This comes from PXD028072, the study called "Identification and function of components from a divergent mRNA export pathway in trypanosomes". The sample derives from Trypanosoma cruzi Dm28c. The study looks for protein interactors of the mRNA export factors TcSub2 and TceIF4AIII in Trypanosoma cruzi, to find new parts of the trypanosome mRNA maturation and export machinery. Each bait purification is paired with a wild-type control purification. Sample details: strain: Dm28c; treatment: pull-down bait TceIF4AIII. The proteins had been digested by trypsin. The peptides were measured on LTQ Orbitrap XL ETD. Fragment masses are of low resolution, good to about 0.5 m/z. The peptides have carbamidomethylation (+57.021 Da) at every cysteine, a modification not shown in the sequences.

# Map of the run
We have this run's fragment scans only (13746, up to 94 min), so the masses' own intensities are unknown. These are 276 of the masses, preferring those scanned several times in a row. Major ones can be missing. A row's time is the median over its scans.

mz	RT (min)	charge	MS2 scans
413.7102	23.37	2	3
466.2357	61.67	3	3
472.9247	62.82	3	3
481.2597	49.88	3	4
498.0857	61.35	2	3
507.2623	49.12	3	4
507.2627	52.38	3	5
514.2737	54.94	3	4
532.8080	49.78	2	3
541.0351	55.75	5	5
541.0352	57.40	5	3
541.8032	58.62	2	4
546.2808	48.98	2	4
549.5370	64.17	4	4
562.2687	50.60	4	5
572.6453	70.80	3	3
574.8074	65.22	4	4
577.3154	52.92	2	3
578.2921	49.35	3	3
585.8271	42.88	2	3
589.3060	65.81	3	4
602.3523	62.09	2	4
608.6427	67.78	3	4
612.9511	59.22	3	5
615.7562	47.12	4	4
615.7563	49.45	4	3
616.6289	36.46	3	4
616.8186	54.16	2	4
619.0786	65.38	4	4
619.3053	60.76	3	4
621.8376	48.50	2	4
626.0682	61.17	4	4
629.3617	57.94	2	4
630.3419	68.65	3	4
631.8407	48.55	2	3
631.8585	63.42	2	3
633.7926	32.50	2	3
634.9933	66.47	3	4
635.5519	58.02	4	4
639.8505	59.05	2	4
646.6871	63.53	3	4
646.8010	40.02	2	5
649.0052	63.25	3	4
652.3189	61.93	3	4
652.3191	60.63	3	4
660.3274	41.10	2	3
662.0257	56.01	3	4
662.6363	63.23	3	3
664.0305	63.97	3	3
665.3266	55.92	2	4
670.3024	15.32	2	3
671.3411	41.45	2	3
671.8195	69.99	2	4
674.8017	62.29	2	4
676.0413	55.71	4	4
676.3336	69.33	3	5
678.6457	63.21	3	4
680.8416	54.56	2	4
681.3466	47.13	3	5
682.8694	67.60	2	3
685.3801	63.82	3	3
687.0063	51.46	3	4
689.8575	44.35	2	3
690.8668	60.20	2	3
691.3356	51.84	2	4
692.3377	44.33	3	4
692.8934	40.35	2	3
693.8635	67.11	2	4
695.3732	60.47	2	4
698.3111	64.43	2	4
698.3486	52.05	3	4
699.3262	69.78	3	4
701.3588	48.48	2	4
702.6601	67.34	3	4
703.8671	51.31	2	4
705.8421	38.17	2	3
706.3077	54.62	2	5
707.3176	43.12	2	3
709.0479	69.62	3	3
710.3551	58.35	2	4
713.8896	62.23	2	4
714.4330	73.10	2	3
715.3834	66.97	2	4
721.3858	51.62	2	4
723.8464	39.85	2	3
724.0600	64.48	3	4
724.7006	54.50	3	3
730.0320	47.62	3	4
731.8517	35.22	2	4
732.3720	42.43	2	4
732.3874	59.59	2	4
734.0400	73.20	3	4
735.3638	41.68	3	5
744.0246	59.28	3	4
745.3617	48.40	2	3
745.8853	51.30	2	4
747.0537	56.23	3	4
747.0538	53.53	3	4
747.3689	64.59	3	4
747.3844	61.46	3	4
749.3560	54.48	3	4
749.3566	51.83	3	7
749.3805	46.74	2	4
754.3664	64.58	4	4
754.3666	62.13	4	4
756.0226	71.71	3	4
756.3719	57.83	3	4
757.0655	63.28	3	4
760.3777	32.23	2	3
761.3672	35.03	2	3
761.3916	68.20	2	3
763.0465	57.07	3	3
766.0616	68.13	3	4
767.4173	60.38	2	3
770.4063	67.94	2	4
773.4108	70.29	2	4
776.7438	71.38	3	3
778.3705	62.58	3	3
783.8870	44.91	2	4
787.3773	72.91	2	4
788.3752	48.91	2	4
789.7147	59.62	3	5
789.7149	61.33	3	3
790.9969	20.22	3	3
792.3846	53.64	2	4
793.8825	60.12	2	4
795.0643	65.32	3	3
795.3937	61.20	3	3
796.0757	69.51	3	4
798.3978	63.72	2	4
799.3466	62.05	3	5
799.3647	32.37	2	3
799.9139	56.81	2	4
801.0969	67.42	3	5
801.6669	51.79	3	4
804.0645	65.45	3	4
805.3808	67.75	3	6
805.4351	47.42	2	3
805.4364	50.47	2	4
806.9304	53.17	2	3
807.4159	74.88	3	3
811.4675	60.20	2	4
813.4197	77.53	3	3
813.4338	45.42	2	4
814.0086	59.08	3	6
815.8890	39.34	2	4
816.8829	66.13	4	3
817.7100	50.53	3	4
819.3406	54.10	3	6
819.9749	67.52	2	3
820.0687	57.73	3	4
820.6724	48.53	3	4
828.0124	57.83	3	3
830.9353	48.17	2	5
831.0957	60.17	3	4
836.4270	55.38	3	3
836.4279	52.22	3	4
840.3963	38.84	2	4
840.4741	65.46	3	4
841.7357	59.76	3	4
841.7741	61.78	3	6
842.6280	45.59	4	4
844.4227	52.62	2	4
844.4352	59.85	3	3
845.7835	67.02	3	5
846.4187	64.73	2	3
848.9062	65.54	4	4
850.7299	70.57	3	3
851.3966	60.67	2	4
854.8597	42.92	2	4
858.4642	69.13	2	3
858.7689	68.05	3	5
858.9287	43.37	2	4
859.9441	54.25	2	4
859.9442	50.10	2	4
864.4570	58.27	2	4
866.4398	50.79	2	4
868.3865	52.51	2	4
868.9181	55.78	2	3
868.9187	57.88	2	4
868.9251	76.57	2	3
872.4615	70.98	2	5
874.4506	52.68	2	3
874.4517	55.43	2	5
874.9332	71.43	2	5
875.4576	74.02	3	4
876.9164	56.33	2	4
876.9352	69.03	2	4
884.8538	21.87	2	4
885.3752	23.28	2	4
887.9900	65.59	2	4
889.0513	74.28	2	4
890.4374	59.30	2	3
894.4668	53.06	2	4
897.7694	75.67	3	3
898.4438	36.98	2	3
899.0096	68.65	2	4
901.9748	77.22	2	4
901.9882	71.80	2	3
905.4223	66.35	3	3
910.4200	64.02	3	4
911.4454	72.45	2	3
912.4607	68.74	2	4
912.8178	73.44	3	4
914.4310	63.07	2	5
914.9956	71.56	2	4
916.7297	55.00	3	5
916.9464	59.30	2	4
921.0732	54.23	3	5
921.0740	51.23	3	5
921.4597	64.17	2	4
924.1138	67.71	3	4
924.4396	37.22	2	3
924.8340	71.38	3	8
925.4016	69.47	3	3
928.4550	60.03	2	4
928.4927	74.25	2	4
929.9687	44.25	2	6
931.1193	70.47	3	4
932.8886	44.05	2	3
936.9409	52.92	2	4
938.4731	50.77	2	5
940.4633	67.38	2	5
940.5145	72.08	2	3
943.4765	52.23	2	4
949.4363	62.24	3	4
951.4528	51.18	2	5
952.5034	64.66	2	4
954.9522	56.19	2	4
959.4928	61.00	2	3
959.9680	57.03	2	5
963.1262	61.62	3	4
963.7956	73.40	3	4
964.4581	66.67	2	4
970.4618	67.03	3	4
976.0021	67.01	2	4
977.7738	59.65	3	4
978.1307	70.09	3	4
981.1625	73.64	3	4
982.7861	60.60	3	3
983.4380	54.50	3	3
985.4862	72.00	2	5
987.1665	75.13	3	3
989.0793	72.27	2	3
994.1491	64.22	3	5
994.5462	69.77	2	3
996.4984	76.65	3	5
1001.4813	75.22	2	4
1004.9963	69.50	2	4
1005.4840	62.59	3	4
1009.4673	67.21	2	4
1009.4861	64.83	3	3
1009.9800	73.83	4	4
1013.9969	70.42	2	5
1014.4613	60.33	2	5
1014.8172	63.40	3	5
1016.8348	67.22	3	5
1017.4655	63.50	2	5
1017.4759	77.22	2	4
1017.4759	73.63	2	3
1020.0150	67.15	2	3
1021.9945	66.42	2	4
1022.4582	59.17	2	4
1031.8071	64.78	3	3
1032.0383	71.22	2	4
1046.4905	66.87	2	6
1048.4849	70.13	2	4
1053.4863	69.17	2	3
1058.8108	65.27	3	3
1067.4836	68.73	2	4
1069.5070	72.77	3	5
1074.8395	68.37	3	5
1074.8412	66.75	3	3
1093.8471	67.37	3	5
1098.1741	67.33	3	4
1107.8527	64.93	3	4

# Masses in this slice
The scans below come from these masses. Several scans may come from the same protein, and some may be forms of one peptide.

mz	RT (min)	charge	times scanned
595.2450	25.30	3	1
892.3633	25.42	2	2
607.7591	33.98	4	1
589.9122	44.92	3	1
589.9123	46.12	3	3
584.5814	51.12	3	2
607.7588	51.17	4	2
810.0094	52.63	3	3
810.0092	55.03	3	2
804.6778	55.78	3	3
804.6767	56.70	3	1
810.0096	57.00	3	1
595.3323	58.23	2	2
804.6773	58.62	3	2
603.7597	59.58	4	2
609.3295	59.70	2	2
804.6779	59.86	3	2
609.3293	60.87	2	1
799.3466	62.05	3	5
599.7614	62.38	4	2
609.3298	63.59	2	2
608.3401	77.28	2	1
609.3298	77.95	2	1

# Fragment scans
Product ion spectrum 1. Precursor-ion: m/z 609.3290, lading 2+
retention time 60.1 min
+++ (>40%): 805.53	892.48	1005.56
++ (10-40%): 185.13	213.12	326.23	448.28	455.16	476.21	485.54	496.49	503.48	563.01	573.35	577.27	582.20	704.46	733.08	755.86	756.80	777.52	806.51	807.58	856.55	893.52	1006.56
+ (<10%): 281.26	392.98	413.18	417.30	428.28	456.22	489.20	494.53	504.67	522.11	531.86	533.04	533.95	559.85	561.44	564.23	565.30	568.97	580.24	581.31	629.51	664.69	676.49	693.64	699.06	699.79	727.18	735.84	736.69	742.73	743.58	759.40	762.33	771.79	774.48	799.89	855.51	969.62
Annotation: y3 +WS[Formyl]R at 476.21 | y5 +DL at 704.46 | y6 +T at 805.53 | y7 +S at 892.48 | y8 +I at 1005.56 | y8++ at 503.48 | y9++ +L at 559.85 | b2 +VL at 213.12 | b3 +I at 326.23 | b4 +S at 413.18 | b6 +TD at 629.51 | b5-H2O at 496.49 | a2 at 185.13 | y6 M+1 at 806.51 | y7 M+1 at 893.52 | y8 M+1 at 1006.56
Putative peptide: VLISTDLWS[Formyl]R (70%); VLIST[Formyl]DLWSR (10%); other (20%)
Localization is not certain.

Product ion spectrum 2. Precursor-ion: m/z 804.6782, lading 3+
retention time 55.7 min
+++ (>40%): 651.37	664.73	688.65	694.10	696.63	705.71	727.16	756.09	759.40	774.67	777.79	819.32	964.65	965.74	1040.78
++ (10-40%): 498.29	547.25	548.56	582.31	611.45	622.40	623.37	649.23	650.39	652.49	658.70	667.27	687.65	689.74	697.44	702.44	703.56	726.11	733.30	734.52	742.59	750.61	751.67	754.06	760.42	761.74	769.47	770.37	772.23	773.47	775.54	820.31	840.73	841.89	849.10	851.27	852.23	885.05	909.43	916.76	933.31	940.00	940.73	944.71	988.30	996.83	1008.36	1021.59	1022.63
Annotation: y6 at 819.32 | y11++ at 696.63 | y12++ +D at 754.06 | y14++ +HG at 851.27 | y15++ +M at 916.76 | y16+++ +C at 664.73 | y6 M+1 at 820.31
Putative peptide: FSVSCMHGDM[Oxidation]PQAERDEIMR (40%); FSVSCM[Oxidation]HGDMPQAERDEIMR (35%); FSVSCMHGDMPQAERDEIM[Oxidation]R (15%)
Localization is not certain.

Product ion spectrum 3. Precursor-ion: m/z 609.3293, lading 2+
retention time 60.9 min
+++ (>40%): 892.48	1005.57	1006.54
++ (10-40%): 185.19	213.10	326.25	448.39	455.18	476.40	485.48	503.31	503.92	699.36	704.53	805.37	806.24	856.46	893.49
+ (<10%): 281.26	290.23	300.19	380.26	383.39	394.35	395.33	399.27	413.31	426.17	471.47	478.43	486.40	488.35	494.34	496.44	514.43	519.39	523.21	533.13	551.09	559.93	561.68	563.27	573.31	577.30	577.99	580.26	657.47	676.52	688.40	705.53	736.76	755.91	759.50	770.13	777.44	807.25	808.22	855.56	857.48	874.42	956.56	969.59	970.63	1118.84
Annotation: y2 +S[Formyl]R at 290.23 | y3 +W at 476.40 | y5 +DL at 704.53 | y6 +T at 805.37 | y7 +S at 892.48 | y8 +I at 1005.57 | y8++ at 503.31 | y9++ +L at 559.93 | b2 +VL at 213.10 | b3 +I at 326.25 | b4 +S at 413.31 | b5 +T at 514.43 | y7-H2O at 874.42 | y8-H2O++ at 494.34 | b4-H2O at 395.33 | b5-H2O at 496.44 | a2 at 185.19 | y5 M+1 at 705.53 | y6 M+1 at 806.24 | y7 M+1 at 893.49 | y8 M+1 at 1006.54
Putative peptide: VLISTDLWS[Formyl]R (50%); VLIST[Formyl]DLWSR (25%); other (25%)
Localization is not certain.

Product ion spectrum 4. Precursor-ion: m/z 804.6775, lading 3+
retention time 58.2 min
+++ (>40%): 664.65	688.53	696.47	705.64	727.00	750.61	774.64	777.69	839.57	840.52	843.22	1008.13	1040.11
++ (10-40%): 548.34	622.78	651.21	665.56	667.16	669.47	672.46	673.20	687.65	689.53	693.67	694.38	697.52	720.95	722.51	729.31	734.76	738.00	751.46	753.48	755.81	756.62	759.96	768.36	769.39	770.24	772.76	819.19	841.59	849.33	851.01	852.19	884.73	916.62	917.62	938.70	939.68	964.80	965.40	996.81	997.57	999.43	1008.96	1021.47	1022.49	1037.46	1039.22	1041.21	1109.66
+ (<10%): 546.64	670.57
Annotation: y4 at 548.34 | y6 +RD at 819.19 | y10++ at 622.78 | y11++ +M[Oxidation] at 696.47 | y14++ +HGD at 851.01 | y15++ +M at 916.62 | y17++ +SC at 1040.11 | y18+++ +V at 727.00 | b7 at 849.33 | b9 +GD at 1021.47
Putative peptide: FSVSCMHGDM[Oxidation]PQAERDEIMR (60%); FSVSCM[Oxidation]HGDMPQAERDEIMR (35%)
Localization is not certain.

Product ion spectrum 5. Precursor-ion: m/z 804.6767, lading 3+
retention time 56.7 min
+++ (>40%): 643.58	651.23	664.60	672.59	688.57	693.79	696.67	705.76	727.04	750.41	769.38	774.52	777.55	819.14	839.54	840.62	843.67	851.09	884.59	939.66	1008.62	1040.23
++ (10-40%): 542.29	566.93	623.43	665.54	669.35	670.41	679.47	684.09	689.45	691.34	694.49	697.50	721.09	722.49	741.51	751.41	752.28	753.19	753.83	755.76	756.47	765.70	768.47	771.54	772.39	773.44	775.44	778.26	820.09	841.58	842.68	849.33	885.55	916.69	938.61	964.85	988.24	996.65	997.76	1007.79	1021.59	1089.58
Annotation: y5 at 679.47 | y11++ at 696.67 | y12++ +D at 753.83 | y14++ +HG at 851.09 | y15++ +M at 916.69 | y16++ +C at 996.65 | y17++ +S at 1040.23 | y17+++ at 693.79 | y18++ +V at 1089.58 | b7 at 849.33 | b9 +GD at 1021.59
Putative peptide: FSVSCMHGDMPQAERDEIM[Oxidation]R (50%); FSVSCMHGDM[Oxidation]PQAERDEIMR (35%); FSVSCM[Oxidation]HGDMPQAERDEIMR (10%)
Localization is not certain.

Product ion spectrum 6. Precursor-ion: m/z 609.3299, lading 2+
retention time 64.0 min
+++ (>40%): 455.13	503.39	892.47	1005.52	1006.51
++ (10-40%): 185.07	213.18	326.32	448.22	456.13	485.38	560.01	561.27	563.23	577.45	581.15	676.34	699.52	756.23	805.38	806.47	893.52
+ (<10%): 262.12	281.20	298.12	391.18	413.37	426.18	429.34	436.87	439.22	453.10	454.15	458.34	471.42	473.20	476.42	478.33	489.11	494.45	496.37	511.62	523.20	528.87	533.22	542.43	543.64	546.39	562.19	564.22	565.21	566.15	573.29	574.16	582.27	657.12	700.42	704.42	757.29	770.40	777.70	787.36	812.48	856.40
Annotation: y2 +SR at 262.12 | y3 +W at 448.22 | y4 +L at 561.27 | y5 +D at 676.34 | y6 +T[Formyl] at 805.38 | y7 +S at 892.47 | y8 +I at 1005.52 | y8++ at 503.39 | y9++ +L at 560.01 | b2 +VL at 213.18 | b3 +I at 326.32 | b4 +S at 413.37 | b5 +T[Formyl] at 542.43 | b7 +DL at 770.40 | y6-H2O at 787.36 | y8-H2O++ at 494.45 | a2 at 185.07 | y4 M+1 at 562.19 | y6 M+1 at 806.47 | y7 M+1 at 893.52 | y8 M+1 at 1006.51
Putative peptide: VLIST[Formyl]DLWSR (85%); other (15%)

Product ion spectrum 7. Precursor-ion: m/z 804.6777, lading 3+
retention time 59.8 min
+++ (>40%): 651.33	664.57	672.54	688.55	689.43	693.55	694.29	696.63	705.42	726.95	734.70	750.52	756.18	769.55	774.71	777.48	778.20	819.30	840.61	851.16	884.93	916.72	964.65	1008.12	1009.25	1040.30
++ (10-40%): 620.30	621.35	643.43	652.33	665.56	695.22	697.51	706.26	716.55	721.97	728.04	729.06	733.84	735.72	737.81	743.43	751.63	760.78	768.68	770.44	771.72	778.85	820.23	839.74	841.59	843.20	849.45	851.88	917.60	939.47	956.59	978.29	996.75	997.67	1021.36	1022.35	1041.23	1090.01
Annotation: y6 at 819.30 | y11++ at 696.63 | y14++ +HGD at 851.16 | y15++ +M at 916.72 | y16++ +C at 996.75 | y17++ +S at 1040.30 | b7 at 849.45 | b9 +GD at 1021.36 | b17++ at 997.67 | y6 M+1 at 820.23
Putative peptide: FSVSCMHGDM[Oxidation]PQAERDEIMR (45%); FSVSCMHGDMPQAERDEIM[Oxidation]R (25%); FSVSCM[Oxidation]HGDMPQAERDEIMR (15%)
Localization is not certain.

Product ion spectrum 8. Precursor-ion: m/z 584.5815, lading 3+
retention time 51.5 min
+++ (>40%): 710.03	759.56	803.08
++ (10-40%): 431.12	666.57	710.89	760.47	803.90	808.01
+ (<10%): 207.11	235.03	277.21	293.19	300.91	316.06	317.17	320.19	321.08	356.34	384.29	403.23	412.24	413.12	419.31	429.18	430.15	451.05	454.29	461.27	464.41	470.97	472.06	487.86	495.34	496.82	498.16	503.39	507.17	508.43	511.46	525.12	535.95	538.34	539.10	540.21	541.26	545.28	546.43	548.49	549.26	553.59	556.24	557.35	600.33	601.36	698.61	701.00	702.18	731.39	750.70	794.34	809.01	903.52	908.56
Annotation: y4 at 503.39 | y5 +P at 600.33 | y6 +M at 731.39 | y8 +GD at 903.52 | y11++ +CMH at 666.57 | y12++ +S at 710.03 | y13++ +V at 759.56 | y14++ +S at 803.08 | b2 +FS at 235.03 | b4-H2O at 403.23 | a2 at 207.11 | y5 M+1 at 601.36
Putative peptide: FSVSCMHGDMPQAER (99%)

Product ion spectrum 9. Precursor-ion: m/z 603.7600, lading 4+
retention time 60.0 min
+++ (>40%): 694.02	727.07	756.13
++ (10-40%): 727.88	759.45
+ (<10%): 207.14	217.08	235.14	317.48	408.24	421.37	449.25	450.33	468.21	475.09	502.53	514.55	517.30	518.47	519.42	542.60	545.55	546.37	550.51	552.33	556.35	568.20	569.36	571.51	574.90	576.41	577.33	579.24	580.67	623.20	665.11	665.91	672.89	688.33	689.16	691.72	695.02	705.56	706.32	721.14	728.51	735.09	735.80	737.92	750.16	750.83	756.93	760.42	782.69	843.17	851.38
Annotation: y17+++ at 694.02 | y18+++ +V at 727.07 | y19+++ +S at 756.13 | b2 +FS at 235.14 | a2 at 207.14
Putative peptide: FSVSCM[Oxidation]HGDMPQAERDEIMR (60%); FSVSCMHGDMPQAERDEIM[Oxidation]R (20%); FSVSCMHGDM[Oxidation]PQAERDEIMR (5%)
Localization is not certain.

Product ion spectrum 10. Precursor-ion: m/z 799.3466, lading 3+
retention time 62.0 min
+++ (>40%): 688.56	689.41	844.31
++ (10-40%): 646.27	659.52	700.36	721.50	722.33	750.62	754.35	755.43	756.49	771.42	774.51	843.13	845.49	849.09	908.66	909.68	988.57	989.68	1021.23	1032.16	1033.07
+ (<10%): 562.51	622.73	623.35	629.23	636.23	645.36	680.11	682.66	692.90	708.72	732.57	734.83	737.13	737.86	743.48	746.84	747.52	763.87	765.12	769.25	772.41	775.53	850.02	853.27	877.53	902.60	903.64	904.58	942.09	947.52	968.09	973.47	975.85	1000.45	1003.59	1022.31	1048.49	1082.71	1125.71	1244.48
Relative to scan 8, the neutral mass is about 644.30 Da heavier. Shifted by that mass, divided by the ion's charge: that scan's y5 to 1244.48 (y10 here), y11++ to 988.57 (y16++ here), y12++ to 1032.16 (y17++ here).
Annotation: y10 at 1244.48 | y10++ at 622.73 | y13++ +GDM at 774.51 | y14++ +H at 843.13 | y14+++ at 562.51 | y15++ +M at 908.66 | y16++ +C at 988.57 | y16+++ at 659.52 | y17++ +S at 1032.16 | y18+++ +V at 721.50 | y19+++ +S at 750.62 | b9 at 1021.23 | y5-H2O at 645.36 | y5-NH3 at 646.27 | y11++ or y17+++ at 688.56 | b9 M+1 at 1022.31
Putative peptide: FSVSCMHGDMPQAERDEIMR (90%)

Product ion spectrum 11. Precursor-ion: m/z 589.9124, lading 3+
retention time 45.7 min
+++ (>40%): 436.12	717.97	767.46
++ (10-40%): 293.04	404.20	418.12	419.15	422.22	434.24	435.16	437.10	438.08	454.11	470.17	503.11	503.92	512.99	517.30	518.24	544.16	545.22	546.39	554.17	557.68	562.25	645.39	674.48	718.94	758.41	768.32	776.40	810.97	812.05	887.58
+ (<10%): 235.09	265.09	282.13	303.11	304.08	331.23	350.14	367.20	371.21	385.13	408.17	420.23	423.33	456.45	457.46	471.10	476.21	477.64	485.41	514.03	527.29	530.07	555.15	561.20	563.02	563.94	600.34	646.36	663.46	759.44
Against scan 8, this peptide measures about 15.99 Da heavier. Recurring here: that scan's b2, y4 and y5. Moved by the same mass, divided by the ion's charge: scan 8's y11++ to 674.48, y12++ to 717.97, y13++ to 767.46, y14++ to 810.97.
Annotation: y2 +ER at 304.08 | y4 +QA at 503.11 | y5 +P at 600.34 | y11++ at 674.48 | y12++ +S at 717.97 | y13++ +V at 767.46 | y14++ +S at 810.97 | b2 +FS at 235.09 | y4-H2O at 485.41 | y4 M+1 at 503.92
Putative peptide: FSVSCMHGDM[Oxidation]PQAER (65%); FSVSCM[Oxidation]HGDMPQAER (35%)
Localization is not certain.

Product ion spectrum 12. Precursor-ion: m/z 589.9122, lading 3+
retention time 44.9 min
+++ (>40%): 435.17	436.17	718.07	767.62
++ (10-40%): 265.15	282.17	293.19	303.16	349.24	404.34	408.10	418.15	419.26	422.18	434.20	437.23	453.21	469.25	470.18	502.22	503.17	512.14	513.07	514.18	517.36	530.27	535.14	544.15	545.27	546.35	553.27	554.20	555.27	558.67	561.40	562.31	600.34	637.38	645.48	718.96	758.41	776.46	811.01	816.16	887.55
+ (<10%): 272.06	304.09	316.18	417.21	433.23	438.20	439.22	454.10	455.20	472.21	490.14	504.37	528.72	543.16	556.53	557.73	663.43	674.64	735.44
Relative to scan 8, this peptide measures about 15.99 Da heavier. Shared peaks include scan 8's y4 and y5. Shifted by that mass, divided by the ion's charge: scan 8's y12++ to 718.07, y13++ to 767.62, y14++ to 811.01.
Annotation: y4 at 503.17 | y5 +P at 600.34 | y9++ at 528.72 | y12++ +SCM at 718.07 | y13++ +V at 767.62 | y14++ +S at 811.01 | b3-H2O at 316.18
Putative peptide: FSVSCMHGDM[Oxidation]PQAER (85%); FSVSCM[Oxidation]HGDMPQAER (10%)
Localization is not certain.

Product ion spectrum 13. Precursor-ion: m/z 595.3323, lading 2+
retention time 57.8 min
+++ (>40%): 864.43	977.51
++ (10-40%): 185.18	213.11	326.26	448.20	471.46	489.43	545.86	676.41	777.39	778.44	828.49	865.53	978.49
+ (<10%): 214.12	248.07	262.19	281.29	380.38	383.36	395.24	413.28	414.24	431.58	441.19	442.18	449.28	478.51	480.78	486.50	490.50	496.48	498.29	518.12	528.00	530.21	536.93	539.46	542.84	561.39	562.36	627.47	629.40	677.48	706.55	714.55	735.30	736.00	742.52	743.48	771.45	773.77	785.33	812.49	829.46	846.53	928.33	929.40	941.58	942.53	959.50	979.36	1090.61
Against scan 6, this peptide measures about 28.00 Da lighter. Recurring here: that scan's b2, b3, b4, y2, y3, y4 and y5. Moved by the same mass, divided by the ion's charge: scan 6's b7 to 742.52, y6 to 777.39, y7 to 864.43, y8 to 977.51, y8++ to 489.43.
Annotation: y2 +SR at 262.19 | y3 +W at 448.20 | y4 +L at 561.39 | y5 +D at 676.41 | y6 +T at 777.39 | y7 +S at 864.43 | y8 +I at 977.51 | y8++ at 489.43 | y9 +L at 1090.61 | y9++ at 545.86 | b2 +VL at 213.11 | b3 +I at 326.26 | b4 +S at 413.28 | b6 +TD at 629.40 | b7 +L at 742.52 | y6-H2O++ at 380.38 | y8-H2O at 959.50 | b4-H2O at 395.24 | a2 at 185.18 | y3 M+1 at 449.28 | y4 M+1 at 562.36 | y5 M+1 at 677.48 | b7 M+1 at 743.48 | y6 M+1 at 778.44 | y7 M+1 at 865.53 | y8 M+1 at 978.49
Putative peptide: VLISTDLWSR (99%)

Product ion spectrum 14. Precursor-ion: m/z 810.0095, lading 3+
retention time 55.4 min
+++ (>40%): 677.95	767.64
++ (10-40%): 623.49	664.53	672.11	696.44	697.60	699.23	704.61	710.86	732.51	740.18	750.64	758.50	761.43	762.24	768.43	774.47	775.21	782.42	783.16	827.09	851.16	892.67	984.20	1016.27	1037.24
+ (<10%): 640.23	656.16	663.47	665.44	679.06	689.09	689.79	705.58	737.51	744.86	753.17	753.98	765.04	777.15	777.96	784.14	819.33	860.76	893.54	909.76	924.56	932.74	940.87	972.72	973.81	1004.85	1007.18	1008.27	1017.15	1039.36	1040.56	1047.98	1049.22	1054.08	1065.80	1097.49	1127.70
Annotation: y6 at 819.33 | y13++ at 782.42 | y14++ +H at 851.16 | y15++ +M[Oxidation] at 924.56 | y17++ +SC at 1047.98 | y17+++ at 699.23 | y18++ +V at 1097.49 | b9 at 1037.24 | b16++ at 940.87 | y11++ or b12-H2O++ at 696.44
Putative peptide: FSVSCM[Oxidation]HGDM[Oxidation]PQAERDEIMR (60%); FSVSCM[Oxidation]HGDMPQAERDEIM[Oxidation]R (30%)
Localization is not certain.

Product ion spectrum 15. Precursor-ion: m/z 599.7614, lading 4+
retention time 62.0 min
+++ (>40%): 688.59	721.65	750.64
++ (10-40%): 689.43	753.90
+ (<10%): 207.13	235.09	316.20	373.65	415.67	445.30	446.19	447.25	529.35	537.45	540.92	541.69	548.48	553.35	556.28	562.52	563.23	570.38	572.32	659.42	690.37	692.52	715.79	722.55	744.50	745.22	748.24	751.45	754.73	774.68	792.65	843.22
Same neutral mass as scan 10, in a different charge state and at about the same time. Recurring here: scan 10's y13++, y14+++, y16+++, y18+++ and y19+++.
Annotation: y13++ at 774.68 | y14+++ +H at 562.52 | y16+++ +CM at 659.42 | y18+++ +VS at 721.65 | y19+++ +S at 750.64 | b2 +FS at 235.09 | a2 at 207.13 | y11++ or y17+++ at 688.59
Putative peptide: FSVSCMHGDMPQAERDEIMR (90%)

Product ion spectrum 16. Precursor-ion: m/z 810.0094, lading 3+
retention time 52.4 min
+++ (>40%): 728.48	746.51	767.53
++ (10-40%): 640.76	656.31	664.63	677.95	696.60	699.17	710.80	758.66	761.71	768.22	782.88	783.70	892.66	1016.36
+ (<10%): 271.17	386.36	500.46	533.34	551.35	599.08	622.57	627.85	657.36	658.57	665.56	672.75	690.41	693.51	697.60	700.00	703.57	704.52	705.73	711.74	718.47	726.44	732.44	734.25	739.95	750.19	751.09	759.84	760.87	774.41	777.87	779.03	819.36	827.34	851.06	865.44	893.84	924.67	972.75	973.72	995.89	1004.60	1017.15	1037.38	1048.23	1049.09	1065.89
Against scan 10, the neutral mass is about 31.99 Da heavier. Moved by the same mass, divided by the ion's charge: that scan's y15++ to 924.67, y16++ to 1004.60, y17++ to 1048.23.
Annotation: y6 at 819.36 | y14++ at 851.06 | y15++ +M[Oxidation] at 924.67 | y16++ +C at 1004.60 | y17++ +S at 1048.23 | y17+++ at 699.17 | b6 at 728.48 | b7 +H at 865.44 | b9 +GD at 1037.38 | y11++ or b12-H2O++ at 696.60
Putative peptide: FSVSCM[Oxidation]HGDM[Oxidation]PQAERDEIMR (85%); FSVSCM[Oxidation]HGDMPQAERDEIM[Oxidation]R (10%)
Localization is not certain.

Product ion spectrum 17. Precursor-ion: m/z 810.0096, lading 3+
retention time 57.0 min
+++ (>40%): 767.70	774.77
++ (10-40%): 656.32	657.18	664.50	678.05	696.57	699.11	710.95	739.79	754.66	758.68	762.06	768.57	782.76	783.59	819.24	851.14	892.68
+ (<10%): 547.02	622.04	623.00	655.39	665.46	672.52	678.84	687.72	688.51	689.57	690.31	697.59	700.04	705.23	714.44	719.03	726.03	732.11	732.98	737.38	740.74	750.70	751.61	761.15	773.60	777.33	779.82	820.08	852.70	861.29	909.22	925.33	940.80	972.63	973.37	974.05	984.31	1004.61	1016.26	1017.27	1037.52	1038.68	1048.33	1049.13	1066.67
The same precursor as scan 16, but 5 min later. Recurring here: scan 16's b9, y6, y14++, y16++ and y17+++.
Annotation: y6 at 819.24 | y13++ at 782.76 | y14++ +H at 851.14 | y16++ +CM[Oxidation] at 1004.61 | y17+++ +S at 699.11 | y19+++ +SV at 761.15 | b9 at 1037.52 | b16++ at 940.80
Putative peptide: FSVSCM[Oxidation]HGDM[Oxidation]PQAERDEIMR (80%); FSVSCM[Oxidation]HGDMPQAERDEIM[Oxidation]R (5%)
Localization is not certain.

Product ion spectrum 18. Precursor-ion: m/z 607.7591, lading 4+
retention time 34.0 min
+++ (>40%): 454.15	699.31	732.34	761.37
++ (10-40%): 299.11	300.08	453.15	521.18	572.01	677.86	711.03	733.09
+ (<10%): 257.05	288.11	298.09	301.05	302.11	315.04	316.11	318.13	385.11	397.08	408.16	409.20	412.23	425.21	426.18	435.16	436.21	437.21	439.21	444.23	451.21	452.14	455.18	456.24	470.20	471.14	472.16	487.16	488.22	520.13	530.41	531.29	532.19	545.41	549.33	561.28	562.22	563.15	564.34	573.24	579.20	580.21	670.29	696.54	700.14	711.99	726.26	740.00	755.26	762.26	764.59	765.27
Annotation: y3 +IM[Oxidation]R at 435.16 | y16+++ at 670.29 | y17+++ +S at 699.31 | y18+++ +V at 732.34 | y19+++ +S at 761.37 | b8++ at 454.15
Putative peptide: FSVSCMHGDM[Oxidation]PQAERDEIM[Oxidation]R (45%); FSVSCM[Oxidation]HGDMPQAERDEIM[Oxidation]R (35%); FSVSCM[Oxidation]HGDM[Oxidation]PQAERDEIMR (5%); other (15%)
Localization is not certain.

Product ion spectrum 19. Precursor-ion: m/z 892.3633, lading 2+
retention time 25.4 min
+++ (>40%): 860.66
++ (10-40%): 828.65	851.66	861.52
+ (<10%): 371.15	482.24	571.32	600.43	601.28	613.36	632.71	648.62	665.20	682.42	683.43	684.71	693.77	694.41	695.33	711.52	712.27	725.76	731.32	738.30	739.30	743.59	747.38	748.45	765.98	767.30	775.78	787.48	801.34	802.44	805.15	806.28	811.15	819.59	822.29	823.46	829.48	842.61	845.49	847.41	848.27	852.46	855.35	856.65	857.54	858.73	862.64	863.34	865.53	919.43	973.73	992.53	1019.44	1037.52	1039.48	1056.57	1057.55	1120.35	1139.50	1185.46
Annotation: y5 at 600.43 | y6 +M[Oxidation] at 747.38 | y8 +GD at 919.43 | y9 +H at 1056.57 | b7 at 865.53 | b9 +GD at 1037.52 | y7-NH3 at 845.49 | y9-NH3 at 1039.48 | b7-H2O at 847.41 | b9-H2O at 1019.44 | y6 M+1 at 748.45 | b7-H2O M+1 at 848.27 | y9 M+1 at 1057.55
Putative peptide: FSVSCM[Oxidation]HGDM[Oxidation]PQAER (90%)

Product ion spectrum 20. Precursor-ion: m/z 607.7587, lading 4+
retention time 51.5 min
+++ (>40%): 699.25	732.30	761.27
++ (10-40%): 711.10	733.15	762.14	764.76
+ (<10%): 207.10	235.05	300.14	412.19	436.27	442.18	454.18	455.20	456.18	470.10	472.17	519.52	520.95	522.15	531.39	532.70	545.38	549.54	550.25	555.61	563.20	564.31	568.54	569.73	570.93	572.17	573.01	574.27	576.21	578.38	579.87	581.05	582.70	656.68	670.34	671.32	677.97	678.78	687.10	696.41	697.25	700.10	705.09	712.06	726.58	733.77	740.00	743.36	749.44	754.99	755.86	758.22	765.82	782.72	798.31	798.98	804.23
Annotation: y4 at 564.31 | y11++ at 696.41 | y16+++ at 670.34 | y17+++ +S at 699.25 | y18+++ +V at 732.30 | y19+++ +S at 761.27 | b2 +FS at 235.05 | a2 at 207.10
Putative peptide: FSVSCM[Oxidation]HGDMPQAERDEIM[Oxidation]R (45%); FSVSCM[Oxidation]HGDM[Oxidation]PQAERDEIMR (35%); FSVSCMHGDM[Oxidation]PQAERDEIM[Oxidation]R (15%)
Localization is not certain.

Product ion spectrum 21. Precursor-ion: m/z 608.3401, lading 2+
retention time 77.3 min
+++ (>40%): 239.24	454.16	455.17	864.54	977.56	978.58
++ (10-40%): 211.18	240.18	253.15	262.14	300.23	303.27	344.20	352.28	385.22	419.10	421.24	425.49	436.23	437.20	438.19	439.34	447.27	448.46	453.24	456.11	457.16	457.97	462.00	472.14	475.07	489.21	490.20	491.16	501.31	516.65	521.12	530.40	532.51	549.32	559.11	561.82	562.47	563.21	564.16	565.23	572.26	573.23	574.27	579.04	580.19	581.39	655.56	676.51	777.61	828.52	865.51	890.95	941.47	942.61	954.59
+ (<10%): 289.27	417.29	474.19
Compared with scan 13, the neutral mass is about 26.02 Da heavier. Shared peaks include scan 13's y2, y3, y5, y6, y7 and y8. Moved by the same mass: scan 13's b2 to 239.24, b3 to 352.28, b4 to 439.34, b6 to 655.56.
Annotation: y2 +SR at 262.14 | y3 +W at 448.46 | y5 +DL at 676.51 | y6 +T at 777.61 | y7 +S at 864.54 | y8 +I at 977.56 | b2 +[Delta:H(2)C(2)]-VL at 239.24 | b3 +I at 352.28 | b4 +S at 439.34 | b6 +TD at 655.56 | b8 +LW at 954.59 | b4-H2O at 421.24 | a2 at 211.18 | y7 M+1 at 865.51 | y8 M+1 at 978.58
Putative peptide: [Delta:H(2)C(2)]-VLISTDLWSR (70%); other (30%)

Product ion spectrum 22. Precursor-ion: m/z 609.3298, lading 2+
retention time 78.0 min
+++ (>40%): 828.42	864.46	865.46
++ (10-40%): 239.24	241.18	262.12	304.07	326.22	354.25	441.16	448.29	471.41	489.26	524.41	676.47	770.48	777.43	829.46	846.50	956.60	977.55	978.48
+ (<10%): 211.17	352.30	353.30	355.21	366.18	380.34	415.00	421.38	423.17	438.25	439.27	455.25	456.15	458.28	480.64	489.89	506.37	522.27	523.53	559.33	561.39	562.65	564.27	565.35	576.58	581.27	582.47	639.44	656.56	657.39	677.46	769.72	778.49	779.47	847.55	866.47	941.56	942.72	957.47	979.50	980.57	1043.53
The same precursor as scan 6, but 14 min later. A modification may sit on another residue here, which would move the fragments between the two sites. Recurring here: that scan's b7, y2, y3, y4 and y5.
Annotation: y2 +SR at 262.12 | y3 +W at 448.29 | y4 +L at 561.39 | y5 +D at 676.47 | y6 +T at 777.43 | y7 +S at 864.46 | y8 +I at 977.55 | y8++ at 489.26 | b2 +[Formyl]-VL at 241.18 | b3 +I at 354.25 | b4 +S at 441.16 | b6 +TD at 657.39 | b7 +L at 770.48 | b8 +W at 956.60 | b9 +S at 1043.53 | y7-H2O at 846.50 | b5-H2O at 524.41 | b6-H2O at 639.44 | a3 at 326.22 | b3 M+1 at 355.21 | y5 M+1 at 677.46 | y6 M+1 at 778.49 | y7-H2O M+1 at 847.55 | y7 M+1 at 865.46 | b8 M+1 at 957.47
Putative peptide: [Formyl]-VLISTDLWSR (90%)

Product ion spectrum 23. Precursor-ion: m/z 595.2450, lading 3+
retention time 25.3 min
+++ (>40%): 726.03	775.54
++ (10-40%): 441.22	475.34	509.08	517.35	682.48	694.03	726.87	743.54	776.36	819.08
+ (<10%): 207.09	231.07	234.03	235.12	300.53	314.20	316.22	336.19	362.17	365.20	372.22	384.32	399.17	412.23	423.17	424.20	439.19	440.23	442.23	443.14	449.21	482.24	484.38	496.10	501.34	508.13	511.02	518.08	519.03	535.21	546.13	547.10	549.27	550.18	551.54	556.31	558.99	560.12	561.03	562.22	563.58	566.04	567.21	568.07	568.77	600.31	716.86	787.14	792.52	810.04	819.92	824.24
Compared with scan 12, the neutral mass is about 16.00 Da heavier. Shared peaks include scan 12's y5. Moved by the same mass, divided by the ion's charge: scan 12's y12++ to 726.03, y13++ to 775.54, y14++ to 819.08.
Annotation: y5 at 600.31 | y11++ at 682.48 | y12++ +S at 726.03 | y13++ +V at 775.54 | y13+++ at 517.35 | y14++ +S at 819.08 | b2 +FS at 235.12 | a2 at 207.09
Putative peptide: FSVSCM[Oxidation]HGDM[Oxidation]PQAER (90%)

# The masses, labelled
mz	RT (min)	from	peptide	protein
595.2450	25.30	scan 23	FSVSCM[Oxidation]HGDM[Oxidation]PQAER	Probable eukaryotic initiation factor 4A (V5ASE8)
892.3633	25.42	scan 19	FSVSCM[Oxidation]HGDM[Oxidation]PQAER	Probable eukaryotic initiation factor 4A (V5ASE8)
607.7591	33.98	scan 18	FSVSCMHGDM[Oxidation]PQAERDEIM[Oxidation]R (site uncertain)	Probable eukaryotic initiation factor 4A (V5ASE8)
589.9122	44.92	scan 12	FSVSCMHGDM[Oxidation]PQAER (site uncertain)	Probable eukaryotic initiation factor 4A (V5ASE8)
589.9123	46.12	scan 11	FSVSCMHGDM[Oxidation]PQAER (site uncertain)	Probable eukaryotic initiation factor 4A (V5ASE8)
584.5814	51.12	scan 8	FSVSCMHGDMPQAER	Probable eukaryotic initiation factor 4A (V5ASE8)
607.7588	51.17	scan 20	FSVSCM[Oxidation]HGDMPQAERDEIM[Oxidation]R (site uncertain)	Probable eukaryotic initiation factor 4A (V5ASE8)
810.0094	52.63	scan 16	FSVSCM[Oxidation]HGDM[Oxidation]PQAERDEIMR (site uncertain)	Probable eukaryotic initiation factor 4A (V5ASE8)
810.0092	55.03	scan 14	FSVSCM[Oxidation]HGDM[Oxidation]PQAERDEIMR (site uncertain)	Probable eukaryotic initiation factor 4A (V5ASE8)
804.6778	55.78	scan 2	FSVSCMHGDM[Oxidation]PQAERDEIMR (site uncertain)	Probable eukaryotic initiation factor 4A (V5ASE8)
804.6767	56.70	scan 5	FSVSCMHGDMPQAERDEIM[Oxidation]R (site uncertain)	Probable eukaryotic initiation factor 4A (V5ASE8)
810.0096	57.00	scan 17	FSVSCM[Oxidation]HGDM[Oxidation]PQAERDEIMR (site uncertain)	Probable eukaryotic initiation factor 4A (V5ASE8)
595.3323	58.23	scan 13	VLISTDLWSR	Probable eukaryotic initiation factor 4A (V5ASE8)
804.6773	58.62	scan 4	FSVSCMHGDM[Oxidation]PQAERDEIMR (site uncertain)	Probable eukaryotic initiation factor 4A (V5ASE8)
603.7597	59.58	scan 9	FSVSCM[Oxidation]HGDMPQAERDEIMR (site uncertain)	Probable eukaryotic initiation factor 4A (V5ASE8)
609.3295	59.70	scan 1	VLISTDLWS[Formyl]R (uncertain)	Probable eukaryotic initiation factor 4A (V5ASE8), if the peptide is right
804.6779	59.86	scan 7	FSVSCMHGDM[Oxidation]PQAERDEIMR (site uncertain)	Probable eukaryotic initiation factor 4A (V5ASE8)
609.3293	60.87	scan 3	VLISTDLWS[Formyl]R (only a guess)	Probable eukaryotic initiation factor 4A (V5ASE8), if the peptide is right
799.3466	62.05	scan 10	FSVSCMHGDMPQAERDEIMR	Probable eukaryotic initiation factor 4A (V5ASE8)
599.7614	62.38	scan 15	FSVSCMHGDMPQAERDEIMR	Probable eukaryotic initiation factor 4A (V5ASE8)
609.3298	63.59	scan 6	VLIST[Formyl]DLWSR	Probable eukaryotic initiation factor 4A (V5ASE8)
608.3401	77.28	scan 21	[Delta:H(2)C(2)]-VLISTDLWSR (uncertain)	Probable eukaryotic initiation factor 4A (V5ASE8), if the peptide is right
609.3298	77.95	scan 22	[Formyl]-VLISTDLWSR	Probable eukaryotic initiation factor 4A (V5ASE8)

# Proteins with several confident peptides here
- Scans 2, 4, 5, 6, 7, 8, 9, 10, 11, 12, 13, 14, 15, 16, 17, 18, 19, 20, 22 and 23: 3 peptides of Probable eukaryotic initiation factor 4A (TCDM_08391, V5ASE8). These scans cover residues 286-305 and 314-323 of its 395 residues. Scans 1, 3 and 21 may belong here too.